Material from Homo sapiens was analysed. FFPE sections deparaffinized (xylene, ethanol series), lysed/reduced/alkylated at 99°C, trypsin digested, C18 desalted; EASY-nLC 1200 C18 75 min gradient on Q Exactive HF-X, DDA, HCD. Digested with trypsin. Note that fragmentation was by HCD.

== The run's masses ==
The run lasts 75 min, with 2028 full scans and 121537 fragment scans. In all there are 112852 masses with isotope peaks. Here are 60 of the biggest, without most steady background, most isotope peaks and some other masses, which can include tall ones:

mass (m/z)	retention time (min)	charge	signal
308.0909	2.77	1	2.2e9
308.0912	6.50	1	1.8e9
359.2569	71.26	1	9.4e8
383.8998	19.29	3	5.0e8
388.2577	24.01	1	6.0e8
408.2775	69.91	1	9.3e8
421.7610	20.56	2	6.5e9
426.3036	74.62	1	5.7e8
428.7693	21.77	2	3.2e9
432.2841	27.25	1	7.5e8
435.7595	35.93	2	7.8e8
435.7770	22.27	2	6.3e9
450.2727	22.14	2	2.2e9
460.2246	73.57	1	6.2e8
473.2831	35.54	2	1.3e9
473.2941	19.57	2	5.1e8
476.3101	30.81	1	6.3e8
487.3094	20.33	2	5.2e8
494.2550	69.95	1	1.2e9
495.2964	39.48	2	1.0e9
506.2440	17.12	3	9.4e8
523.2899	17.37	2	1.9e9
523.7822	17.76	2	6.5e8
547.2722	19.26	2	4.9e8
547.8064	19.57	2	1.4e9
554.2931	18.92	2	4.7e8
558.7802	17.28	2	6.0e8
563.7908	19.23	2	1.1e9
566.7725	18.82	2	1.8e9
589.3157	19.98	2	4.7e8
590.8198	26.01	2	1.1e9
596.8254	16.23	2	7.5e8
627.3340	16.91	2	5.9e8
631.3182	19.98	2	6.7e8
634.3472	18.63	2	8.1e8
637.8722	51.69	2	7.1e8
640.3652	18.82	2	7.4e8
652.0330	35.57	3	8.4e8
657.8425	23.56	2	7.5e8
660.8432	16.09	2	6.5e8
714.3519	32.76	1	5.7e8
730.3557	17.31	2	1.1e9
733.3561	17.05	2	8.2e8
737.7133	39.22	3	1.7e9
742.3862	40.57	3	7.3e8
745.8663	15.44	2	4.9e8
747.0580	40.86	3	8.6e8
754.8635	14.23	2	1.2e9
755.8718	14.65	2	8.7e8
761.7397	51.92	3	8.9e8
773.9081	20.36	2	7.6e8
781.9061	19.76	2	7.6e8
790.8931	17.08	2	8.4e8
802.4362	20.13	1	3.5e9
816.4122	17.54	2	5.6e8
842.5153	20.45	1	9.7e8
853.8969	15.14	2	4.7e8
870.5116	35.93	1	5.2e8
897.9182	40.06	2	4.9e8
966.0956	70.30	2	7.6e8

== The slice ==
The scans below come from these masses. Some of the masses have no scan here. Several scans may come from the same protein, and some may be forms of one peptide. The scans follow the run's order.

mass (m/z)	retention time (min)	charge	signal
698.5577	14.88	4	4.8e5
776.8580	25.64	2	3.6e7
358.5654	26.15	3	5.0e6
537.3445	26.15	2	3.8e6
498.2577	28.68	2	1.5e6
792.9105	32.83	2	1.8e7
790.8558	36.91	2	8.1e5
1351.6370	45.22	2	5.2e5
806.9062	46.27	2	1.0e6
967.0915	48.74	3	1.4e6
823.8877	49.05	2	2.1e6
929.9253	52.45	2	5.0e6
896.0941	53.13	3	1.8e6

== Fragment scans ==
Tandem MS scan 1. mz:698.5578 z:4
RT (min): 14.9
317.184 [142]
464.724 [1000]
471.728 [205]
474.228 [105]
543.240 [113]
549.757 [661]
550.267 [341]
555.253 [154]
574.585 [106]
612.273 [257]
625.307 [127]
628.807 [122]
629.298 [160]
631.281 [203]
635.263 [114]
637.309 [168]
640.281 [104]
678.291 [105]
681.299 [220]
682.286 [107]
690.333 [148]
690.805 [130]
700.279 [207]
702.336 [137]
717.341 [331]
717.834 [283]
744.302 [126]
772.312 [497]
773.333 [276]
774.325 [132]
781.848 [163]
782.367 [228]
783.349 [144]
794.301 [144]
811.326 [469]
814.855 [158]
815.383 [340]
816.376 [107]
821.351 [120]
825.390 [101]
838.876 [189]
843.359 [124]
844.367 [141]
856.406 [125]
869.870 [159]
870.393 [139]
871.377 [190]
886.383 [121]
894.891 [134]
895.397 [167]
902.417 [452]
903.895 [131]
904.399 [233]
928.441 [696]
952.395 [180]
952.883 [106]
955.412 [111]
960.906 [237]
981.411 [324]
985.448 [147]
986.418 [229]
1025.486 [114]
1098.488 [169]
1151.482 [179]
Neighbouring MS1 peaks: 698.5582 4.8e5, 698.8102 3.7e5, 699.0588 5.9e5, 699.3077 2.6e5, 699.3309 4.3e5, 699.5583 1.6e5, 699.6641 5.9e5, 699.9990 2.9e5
Putative IDs:
#1 RPDGEGC[+57.0215]VDENEC[+57.0215]QTK[+14.0157]PGIC[+57.0215]ENGR	35%
#2 another sequence or form	65%
Ions assigned: b7 = 772.31, y8 = 902.42, y12^2 = 717.34, y13-NH3^2 = 773.33, b6 = 612.27, y16^2 = 960.91, b9 = 986.42, b8 = 871.38, y14^2 = 838.88, y16-NH3^2 = 952.40, y11^2 = 637.31, y15-NH3^2 M+1 = 895.40, y13^2 = 781.85, b5 = 555.25, y15-NH3^2 = 894.89, y11-NH3^2 = 628.81, y5 = 635.26

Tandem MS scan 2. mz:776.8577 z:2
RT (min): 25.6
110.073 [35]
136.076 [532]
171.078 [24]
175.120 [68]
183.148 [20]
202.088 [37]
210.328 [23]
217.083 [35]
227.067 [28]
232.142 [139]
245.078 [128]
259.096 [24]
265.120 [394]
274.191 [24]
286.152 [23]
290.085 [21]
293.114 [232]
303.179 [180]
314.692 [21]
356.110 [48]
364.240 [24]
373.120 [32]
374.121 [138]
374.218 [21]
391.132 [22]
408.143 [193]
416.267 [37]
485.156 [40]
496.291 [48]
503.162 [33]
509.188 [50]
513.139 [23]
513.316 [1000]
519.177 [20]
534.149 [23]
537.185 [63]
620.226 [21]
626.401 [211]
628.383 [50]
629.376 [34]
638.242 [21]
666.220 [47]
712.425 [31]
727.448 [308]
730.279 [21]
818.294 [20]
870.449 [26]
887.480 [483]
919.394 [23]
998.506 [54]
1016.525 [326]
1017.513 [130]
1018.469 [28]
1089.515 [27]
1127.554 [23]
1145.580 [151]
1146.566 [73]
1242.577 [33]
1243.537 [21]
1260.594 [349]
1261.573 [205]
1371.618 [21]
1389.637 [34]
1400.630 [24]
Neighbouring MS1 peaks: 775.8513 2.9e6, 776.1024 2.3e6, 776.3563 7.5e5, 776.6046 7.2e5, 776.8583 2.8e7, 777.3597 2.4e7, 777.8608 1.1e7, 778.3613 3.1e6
Putative IDs:
#1 YEDEEC[+57.0215]TLPIAGR	99%
Ions assigned: y5 = 513.32, immonium Y = 136.08, y8 = 887.48, a2 = 265.12, y11 = 1260.59, y9 = 1016.53, y7 = 727.45, b2 = 293.11, y6 = 626.40, b3 = 408.14, y3 = 303.18, y2 = 232.14, int EDE = 374.12, int ED = 245.08, y1 = 175.12, b4 = 537.19, y9-H2O = 998.51, a4 = 509.19, int EDE-H2O = 356.11, y5-NH3 = 496.29, y4 = 416.27, int ED-CO = 217.08, y12 = 1389.64, y11-H2O = 1242.58, int EDEE = 503.16, int EC[+57.0215]T-H2O = 373.12, int ED-H2O = 227.07, y8-NH3 = 870.45, int EE = 259.10, y10-H2O = 1127.55, int DEEC[+57.0215] = 534.15, y3-NH3 = 286.15, int EC[+57.0215]T = 391.13, y12-H2O = 1371.62, b4-H2O = 519.18

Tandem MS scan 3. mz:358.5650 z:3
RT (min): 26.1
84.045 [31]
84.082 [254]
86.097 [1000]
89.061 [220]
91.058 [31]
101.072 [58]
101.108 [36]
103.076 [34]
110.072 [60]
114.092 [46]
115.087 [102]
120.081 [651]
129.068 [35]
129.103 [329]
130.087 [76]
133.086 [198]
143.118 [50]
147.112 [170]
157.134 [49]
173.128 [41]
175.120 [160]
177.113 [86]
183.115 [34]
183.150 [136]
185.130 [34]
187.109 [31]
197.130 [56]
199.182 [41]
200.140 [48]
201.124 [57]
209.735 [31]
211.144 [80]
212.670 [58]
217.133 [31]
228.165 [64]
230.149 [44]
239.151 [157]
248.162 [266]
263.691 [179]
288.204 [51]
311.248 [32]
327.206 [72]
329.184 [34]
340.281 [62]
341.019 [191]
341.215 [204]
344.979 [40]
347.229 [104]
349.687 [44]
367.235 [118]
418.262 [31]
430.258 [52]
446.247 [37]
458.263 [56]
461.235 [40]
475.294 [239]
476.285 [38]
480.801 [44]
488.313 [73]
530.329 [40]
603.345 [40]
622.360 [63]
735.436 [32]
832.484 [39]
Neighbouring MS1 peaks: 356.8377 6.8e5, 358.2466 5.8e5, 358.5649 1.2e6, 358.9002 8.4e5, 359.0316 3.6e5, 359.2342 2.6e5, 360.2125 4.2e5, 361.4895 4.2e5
Putative IDs:
#1 IKPLFGAVTK	99%
Ions assigned: immonium L/I = 86.10, immonium F = 120.08, y1-H2O = 129.10, y2 = 248.16, immonium K-NH3 = 84.08, y5 = 475.29, y1 = 147.11, int PL-CO = 183.15, y3 = 347.23, int PL = 211.14, y1-NH3 = 130.09, y6 = 622.36, y4-NH3^2 = 201.12, y5-NH3 = 458.26, y9^2 = 480.80, y2-H2O = 230.15, y8 = 832.48, immonium K = 101.11, int GAVT = 329.18, y7 = 735.44, a3 = 311.25, y4 = 418.26

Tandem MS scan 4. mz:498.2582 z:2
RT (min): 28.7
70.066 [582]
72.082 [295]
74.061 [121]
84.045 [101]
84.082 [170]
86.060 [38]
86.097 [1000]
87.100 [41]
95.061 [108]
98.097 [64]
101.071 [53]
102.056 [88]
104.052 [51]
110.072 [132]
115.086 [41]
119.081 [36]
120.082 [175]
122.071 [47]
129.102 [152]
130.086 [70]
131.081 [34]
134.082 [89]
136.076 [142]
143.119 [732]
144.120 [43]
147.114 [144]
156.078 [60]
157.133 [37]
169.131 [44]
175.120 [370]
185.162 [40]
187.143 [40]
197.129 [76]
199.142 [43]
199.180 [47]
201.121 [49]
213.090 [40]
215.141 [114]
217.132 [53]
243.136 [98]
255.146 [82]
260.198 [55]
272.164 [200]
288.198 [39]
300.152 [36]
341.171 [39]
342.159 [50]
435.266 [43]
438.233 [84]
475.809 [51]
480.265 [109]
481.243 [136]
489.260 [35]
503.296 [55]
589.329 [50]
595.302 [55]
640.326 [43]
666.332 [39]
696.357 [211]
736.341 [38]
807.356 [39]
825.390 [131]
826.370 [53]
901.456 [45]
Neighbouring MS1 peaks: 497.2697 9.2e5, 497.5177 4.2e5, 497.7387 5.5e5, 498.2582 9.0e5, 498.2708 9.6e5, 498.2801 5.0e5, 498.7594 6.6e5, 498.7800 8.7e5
Putative IDs:
#1 [+57.0215]-LETC[+57.0215]FLR	75%
#2 another sequence or form	25%
Ions assigned: immonium L/I = 86.10, a1 = 143.12, y1 = 175.12, y5 = 696.36, a2 = 272.16, immonium F = 120.08, y6 = 825.39, immonium T = 74.06, immonium E-H2O = 84.05, immonium E = 102.06, y4 = 595.30, y3 = 435.27, immonium L/I M+1 = 87.10, y2 = 288.20, b2 = 300.15

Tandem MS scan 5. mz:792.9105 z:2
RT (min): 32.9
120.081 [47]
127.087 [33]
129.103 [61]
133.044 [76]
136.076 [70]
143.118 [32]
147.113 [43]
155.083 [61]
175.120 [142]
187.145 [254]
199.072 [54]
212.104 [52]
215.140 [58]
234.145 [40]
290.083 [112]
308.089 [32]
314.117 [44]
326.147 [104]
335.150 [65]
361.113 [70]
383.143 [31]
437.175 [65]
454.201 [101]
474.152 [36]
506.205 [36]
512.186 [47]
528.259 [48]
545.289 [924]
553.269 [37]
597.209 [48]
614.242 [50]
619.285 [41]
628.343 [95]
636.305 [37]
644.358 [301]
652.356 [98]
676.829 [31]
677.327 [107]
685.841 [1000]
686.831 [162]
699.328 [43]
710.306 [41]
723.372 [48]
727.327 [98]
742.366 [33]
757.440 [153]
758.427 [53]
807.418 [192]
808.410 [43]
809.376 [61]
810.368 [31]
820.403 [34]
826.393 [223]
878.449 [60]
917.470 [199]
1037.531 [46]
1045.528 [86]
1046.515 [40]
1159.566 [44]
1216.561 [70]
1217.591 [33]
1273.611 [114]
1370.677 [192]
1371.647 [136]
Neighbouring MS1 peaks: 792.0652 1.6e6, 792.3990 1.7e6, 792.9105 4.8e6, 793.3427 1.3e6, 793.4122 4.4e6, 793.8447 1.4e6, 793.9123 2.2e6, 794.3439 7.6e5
Putative IDs:
#1 TLPGGNQC[+57.0215]IVPIC[+57.0215]R	99%
Ions assigned: y12^2 = 685.84, y4 = 545.29, y5 = 644.36, a2 = 187.15, y7 = 917.47, y12 = 1370.68, y6 = 757.44, y1 = 175.12, y11 = 1273.61, y12-NH3^2 = 677.33, int PGGN = 326.15, y8 = 1045.53, immonium C(cam) = 133.04, y2 = 335.15, int PG = 155.08, b2 = 215.14, int PGG = 212.10, y4-NH3 = 528.26, y9 = 1159.57, y13^2 = 742.37, int PG-CO = 127.09, b8-H2O = 810.37

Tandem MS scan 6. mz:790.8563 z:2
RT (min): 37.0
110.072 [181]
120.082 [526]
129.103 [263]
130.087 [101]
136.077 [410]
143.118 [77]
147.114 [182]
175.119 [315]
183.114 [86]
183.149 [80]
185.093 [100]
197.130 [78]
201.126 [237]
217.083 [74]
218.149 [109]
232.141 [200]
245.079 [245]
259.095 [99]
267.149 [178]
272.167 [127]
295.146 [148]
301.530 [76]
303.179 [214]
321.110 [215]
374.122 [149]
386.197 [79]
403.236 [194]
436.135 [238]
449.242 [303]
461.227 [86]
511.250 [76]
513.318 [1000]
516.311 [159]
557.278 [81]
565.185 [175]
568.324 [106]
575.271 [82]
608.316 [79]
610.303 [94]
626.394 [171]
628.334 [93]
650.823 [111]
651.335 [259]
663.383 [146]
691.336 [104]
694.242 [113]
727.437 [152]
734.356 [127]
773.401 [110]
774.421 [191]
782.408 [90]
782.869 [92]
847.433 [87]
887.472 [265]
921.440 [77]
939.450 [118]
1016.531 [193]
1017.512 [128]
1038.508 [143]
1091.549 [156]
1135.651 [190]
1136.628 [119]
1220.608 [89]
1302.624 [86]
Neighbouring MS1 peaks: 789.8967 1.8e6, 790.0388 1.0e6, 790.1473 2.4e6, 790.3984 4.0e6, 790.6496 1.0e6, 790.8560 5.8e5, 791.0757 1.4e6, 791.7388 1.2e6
Against scan 2, this peptide measures about 28.00 Da heavier. Shared peaks include scan 2's y1, y2, y3, y5, y6, y7, y8 and y9. Moved by the same mass: that scan's b2 to 321.11, b3 to 436.14, b4 to 565.19.
Putative IDs:
#1 [+27.9949]-YEDEEC[+57.0215]TLPIAGR	90%
Ions assigned: y5 = 513.32, immonium Y = 136.08, y1 = 175.12, y8 = 887.47, b3 = 436.14, b2 = 321.11, y3 = 303.18, y2 = 232.14, y9 = 1016.53, b4 = 565.19, y6 = 626.39, y7 = 727.44, int EDE = 374.12

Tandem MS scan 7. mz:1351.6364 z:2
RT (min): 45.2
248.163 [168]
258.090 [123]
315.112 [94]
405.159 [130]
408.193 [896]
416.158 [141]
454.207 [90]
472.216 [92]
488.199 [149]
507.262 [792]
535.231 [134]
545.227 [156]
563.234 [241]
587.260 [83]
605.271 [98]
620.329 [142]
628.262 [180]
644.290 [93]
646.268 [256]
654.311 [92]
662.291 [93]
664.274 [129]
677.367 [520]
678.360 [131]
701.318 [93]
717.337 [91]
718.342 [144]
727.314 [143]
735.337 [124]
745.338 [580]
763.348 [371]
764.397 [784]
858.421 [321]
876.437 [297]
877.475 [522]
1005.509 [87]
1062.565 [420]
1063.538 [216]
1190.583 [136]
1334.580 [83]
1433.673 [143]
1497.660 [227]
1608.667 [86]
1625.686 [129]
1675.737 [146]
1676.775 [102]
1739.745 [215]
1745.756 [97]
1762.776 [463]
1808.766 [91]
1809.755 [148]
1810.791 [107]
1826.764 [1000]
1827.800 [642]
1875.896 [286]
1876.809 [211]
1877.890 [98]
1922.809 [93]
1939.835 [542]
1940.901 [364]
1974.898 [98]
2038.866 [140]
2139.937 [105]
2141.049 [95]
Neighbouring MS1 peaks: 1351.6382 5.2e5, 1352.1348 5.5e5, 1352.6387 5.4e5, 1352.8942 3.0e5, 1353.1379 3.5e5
Putative IDs:
#1 TGPC[+57.0215]FTVISNQM[+15.9949]C[+57.0215]QGQLSGIVC[+57.0215]TK	99%
Ions assigned: y3 = 408.19, y4 = 507.26, y7 = 764.40, b7-H2O = 745.34, y8 = 877.48, y6 = 677.37, y10 = 1062.57, b7 = 763.35, b8-H2O = 858.42, b8 = 876.44, b6-H2O = 646.27, b5 = 563.23, y13 = 1497.66, y2 = 248.16, b5-H2O = 545.23, b16-NH3 M+1 = 1809.76, b4 = 416.16, a5 = 535.23, int PC[+57.0215]F = 405.16, b6 = 664.27, int PC[+57.0215] = 258.09, int GPC[+57.0215] = 315.11, b16-NH3 = 1808.77, b12-H2O = 1334.58

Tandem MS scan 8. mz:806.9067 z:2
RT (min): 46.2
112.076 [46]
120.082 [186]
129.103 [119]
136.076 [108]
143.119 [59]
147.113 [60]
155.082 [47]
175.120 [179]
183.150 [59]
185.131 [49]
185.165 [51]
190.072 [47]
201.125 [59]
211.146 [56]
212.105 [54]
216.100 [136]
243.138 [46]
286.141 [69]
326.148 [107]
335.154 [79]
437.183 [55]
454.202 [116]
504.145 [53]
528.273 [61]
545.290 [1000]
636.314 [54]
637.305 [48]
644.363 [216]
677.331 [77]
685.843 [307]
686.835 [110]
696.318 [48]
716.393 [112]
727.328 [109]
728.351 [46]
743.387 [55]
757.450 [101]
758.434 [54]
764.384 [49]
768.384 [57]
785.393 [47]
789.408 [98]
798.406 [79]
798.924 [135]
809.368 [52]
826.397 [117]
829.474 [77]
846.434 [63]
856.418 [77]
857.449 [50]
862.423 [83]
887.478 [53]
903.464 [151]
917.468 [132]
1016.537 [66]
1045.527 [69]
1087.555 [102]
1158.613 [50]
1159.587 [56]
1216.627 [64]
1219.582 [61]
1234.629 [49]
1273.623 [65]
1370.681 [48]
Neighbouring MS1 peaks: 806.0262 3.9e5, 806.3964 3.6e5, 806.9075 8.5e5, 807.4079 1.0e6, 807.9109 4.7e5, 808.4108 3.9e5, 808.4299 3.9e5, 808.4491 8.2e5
Against scan 5, this peptide measures about 27.99 Da heavier. Recurring here: that scan's y5, y6, y7, y8, y9, y11, y12 and y12^2. Moved by the same mass: that scan's b2 to 243.14.
Putative IDs:
#1 [+27.9949]-TLPGGNQC[+57.0215]IVPIC[+57.0215]R	85%
#2 another sequence or form	15%
Ions assigned: y4 = 545.29, y12^2 = 685.84, y5 = 644.36, y1 = 175.12, y7 = 917.47, int PGGN = 326.15, y6 = 757.45, prec-NH3^2 = 798.41, y2 = 335.15, y12-NH3^2 = 677.33, y8 = 1045.53, y11 = 1273.62, y10 = 1216.63, y4-NH3 = 528.27, y9 = 1159.59, int PGG = 212.11, b7 = 696.32, y11^2 = 637.31, y12 = 1370.68, b2 = 243.14

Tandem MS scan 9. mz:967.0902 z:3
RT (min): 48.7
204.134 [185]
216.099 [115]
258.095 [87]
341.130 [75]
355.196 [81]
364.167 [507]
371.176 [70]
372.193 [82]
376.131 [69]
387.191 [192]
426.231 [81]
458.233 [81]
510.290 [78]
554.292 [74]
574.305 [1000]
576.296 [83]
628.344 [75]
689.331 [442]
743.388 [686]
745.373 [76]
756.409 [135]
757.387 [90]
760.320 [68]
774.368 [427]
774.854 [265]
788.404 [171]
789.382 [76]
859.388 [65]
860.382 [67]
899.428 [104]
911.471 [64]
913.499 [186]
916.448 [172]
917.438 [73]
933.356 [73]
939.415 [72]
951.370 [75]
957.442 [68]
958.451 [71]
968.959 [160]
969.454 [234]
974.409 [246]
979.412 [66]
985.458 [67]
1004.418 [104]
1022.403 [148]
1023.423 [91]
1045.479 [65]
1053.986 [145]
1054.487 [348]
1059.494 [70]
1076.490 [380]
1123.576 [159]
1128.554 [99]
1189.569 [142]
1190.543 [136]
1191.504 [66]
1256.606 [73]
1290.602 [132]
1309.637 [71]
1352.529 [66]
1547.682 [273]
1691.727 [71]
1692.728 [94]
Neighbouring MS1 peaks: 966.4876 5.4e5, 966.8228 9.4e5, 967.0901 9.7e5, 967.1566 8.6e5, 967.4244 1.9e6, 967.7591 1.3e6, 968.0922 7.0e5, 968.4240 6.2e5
Putative IDs:
#1 SQC[+57.0215]C[+57.0215]SSLGAAWGSPC[+57.0215]TLC[+57.0215]QVDPIC[+57.0215]GK	99%
Ions assigned: y5 = 574.31, y3 = 364.17, y6 = 689.33, y13^2 = 774.37, y9 = 1076.49, y13 = 1547.68, y2 = 204.13, y8 = 916.45, y7 = 788.40, b10 = 1022.40, y10 = 1189.57, y11 = 1290.60, b2 = 216.10, y8-NH3 = 899.43, y15 M+1 = 1692.73, b9 = 951.37, b9-H2O = 933.36, y16^2 = 939.42, y15 = 1691.73, int PIC[+57.0215] = 371.18, b3 = 376.13, b13 = 1352.53

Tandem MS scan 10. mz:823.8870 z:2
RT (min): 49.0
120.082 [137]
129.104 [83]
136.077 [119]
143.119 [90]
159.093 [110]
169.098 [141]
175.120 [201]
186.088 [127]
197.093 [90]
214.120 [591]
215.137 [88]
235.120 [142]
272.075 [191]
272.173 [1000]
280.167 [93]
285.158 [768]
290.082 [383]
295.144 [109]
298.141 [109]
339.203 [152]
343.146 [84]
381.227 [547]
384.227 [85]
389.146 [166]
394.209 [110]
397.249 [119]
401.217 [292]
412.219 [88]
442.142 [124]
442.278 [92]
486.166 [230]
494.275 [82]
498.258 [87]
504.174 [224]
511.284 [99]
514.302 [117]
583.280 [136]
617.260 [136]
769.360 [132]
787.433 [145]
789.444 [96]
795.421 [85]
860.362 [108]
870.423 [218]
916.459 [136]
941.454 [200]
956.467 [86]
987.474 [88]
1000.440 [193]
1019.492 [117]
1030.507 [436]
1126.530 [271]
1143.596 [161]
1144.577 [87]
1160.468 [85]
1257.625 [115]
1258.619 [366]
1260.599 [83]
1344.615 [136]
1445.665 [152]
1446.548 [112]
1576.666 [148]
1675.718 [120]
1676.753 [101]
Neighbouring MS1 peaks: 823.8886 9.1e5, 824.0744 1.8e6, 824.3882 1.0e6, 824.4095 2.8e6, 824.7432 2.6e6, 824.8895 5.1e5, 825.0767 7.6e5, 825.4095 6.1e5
Putative IDs:
#1 [+27.9949]-TC[+57.0215]VDINEC[+57.0215]LLEPR	90%
Ions assigned: y2 = 272.17, y8 = 1030.51, b2 = 290.08, y10 = 1258.62, y3 = 401.22, b4-H2O = 486.17, b4 = 504.17, y1 = 175.12, b2-H2O = 272.08, b3 = 389.15, y9 = 1143.60, b5 = 617.26, y7 = 916.46, y4 = 514.30, y6^2 = 394.21, b7 = 860.36

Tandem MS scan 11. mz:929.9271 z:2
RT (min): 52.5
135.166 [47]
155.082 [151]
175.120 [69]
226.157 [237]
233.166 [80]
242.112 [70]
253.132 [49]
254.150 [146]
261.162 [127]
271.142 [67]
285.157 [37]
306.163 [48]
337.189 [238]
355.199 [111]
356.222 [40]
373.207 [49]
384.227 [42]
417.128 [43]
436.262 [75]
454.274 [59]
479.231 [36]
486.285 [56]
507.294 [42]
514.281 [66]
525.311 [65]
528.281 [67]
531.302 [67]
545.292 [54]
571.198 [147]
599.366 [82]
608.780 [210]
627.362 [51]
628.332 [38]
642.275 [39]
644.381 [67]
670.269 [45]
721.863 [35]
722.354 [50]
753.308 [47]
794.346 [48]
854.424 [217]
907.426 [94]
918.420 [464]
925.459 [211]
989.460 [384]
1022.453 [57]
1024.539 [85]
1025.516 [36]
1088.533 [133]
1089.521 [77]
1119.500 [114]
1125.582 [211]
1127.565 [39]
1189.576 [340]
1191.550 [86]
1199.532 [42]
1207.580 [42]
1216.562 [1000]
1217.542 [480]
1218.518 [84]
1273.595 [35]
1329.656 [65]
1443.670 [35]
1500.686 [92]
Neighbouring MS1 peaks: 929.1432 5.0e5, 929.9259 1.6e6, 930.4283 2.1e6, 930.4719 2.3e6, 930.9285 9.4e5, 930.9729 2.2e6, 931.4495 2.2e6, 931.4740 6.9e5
Putative IDs:
#1 C[+39.9949]WSPGVTVAPEM[+15.9949]C[+57.0215]PIR	60%
#2 C[+39.9949]WSPGVTVAP[+15.9949]EMC[+57.0215]PIR	10%
#3 another sequence or form	30%
Ions assigned for the leading candidate: y7 = 918.42, y8 = 989.46, y10 = 1189.58, y7-CH4SO = 854.42, y8-CH4SO = 925.46, y10-CH4SO = 1125.58, b5 = 571.20, int PGV = 254.15, y9 = 1088.53, int PGVT = 355.20, y1 = 175.12, y4 = 545.29, b7-H2O = 753.31, b6 = 670.27, b3 = 417.13, a6 = 642.28, y13^2 = 721.86

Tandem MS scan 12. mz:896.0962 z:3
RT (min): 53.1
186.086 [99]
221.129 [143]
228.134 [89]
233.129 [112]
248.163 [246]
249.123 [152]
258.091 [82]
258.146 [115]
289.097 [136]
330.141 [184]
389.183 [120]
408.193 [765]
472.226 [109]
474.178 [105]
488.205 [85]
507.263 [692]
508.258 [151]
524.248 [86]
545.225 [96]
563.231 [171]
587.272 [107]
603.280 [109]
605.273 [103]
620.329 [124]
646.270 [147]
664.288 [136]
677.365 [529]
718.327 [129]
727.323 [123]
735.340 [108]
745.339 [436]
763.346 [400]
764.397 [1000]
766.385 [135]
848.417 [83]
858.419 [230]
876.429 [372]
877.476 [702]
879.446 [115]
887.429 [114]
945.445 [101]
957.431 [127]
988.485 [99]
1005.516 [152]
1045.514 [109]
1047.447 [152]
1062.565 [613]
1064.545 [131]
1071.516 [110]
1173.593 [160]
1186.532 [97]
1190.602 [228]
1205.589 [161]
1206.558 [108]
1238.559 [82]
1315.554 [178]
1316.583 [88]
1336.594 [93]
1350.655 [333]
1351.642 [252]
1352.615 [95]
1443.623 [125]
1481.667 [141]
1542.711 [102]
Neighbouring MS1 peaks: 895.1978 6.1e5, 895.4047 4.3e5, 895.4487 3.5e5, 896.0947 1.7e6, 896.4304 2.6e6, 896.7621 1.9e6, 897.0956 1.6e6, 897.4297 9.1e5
Compared with scan 7, the neutral mass is about 15.99 Da lighter. Recurring here: that scan's b8, y2, y3, y4, y6, y7, y8 and y10. Shifted by that mass: scan 7's y13 to 1481.67.
Putative IDs:
#1 TGPC[+57.0215]FTVISNQMC[+57.0215]QGQLSGIVC[+57.0215]TK	99%
Ions assigned: y7 = 764.40, y3 = 408.19, y8 = 877.48, y4 = 507.26, y10 = 1062.57, y6 = 677.37, b7-H2O = 745.34, b7 = 763.35, b8 = 876.43, y12 = 1350.66, y2 = 248.16, b8-H2O = 858.42, y11 = 1190.60, int SNQ = 330.14, b5 = 563.23, y11-NH3 = 1173.59, int FT = 249.12, b6-H2O = 646.27, int FT-CO = 221.13, y13 = 1481.67, b6 = 664.29, int C[+57.0215]Q = 289.10, int LSG = 258.15, int C[+57.0215]QGQ = 474.18, int PC[+57.0215]FTV = 605.27, b9-H2O = 945.45, int QG = 186.09, b5-H2O = 545.23, b12 = 1336.59, a3 = 228.13, int PC[+57.0215] = 258.09

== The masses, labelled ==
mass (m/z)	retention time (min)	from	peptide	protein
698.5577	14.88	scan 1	RPDGEGC[+57.0215]VDENEC[+57.0215]QTK[+14.0157]PGIC[+57.0215]ENGR (only a guess)	FBN1, if the peptide is right
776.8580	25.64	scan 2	YEDEEC[+57.0215]TLPIAGR	FBN1
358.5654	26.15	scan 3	IKPLFGAVTK	FBN1
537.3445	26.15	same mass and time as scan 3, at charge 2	IKPLFGAVTK	FBN1
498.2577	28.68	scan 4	[+57.0215]-LETC[+57.0215]FLR (uncertain)	FBN1, if the peptide is right
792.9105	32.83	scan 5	TLPGGNQC[+57.0215]IVPIC[+57.0215]R	FBN1 (or a close relative)
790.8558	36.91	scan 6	[+27.9949]-YEDEEC[+57.0215]TLPIAGR	FBN1
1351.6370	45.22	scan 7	TGPC[+57.0215]FTVISNQM[+15.9949]C[+57.0215]QGQLSGIVC[+57.0215]TK	FBN1
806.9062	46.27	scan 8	[+27.9949]-TLPGGNQC[+57.0215]IVPIC[+57.0215]R	FBN1 (or a close relative)
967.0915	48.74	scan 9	SQC[+57.0215]C[+57.0215]SSLGAAWGSPC[+57.0215]TLC[+57.0215]QVDPIC[+57.0215]GK	FBN1
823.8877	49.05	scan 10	[+27.9949]-TC[+57.0215]VDINEC[+57.0215]LLEPR	FBN1
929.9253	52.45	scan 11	C[+39.9949]WSPGVTVAPEM[+15.9949]C[+57.0215]PIR (uncertain)	FBN1, if the peptide is right
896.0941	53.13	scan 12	TGPC[+57.0215]FTVISNQMC[+57.0215]QGQLSGIVC[+57.0215]TK	FBN1

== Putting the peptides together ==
- Scans 2, 3, 5, 6, 7, 8, 9, 10 and 12: 6 peptides of Fibrillin-1 (FBN1, P35555). These scans cover residues 73-86, 183-206, 671-680, 873-898, 962-974 and 1970-1982 of its 2871 residues. 1 of the peptides could also come from a close relative. Scans 1, 4 and 11 may belong here too.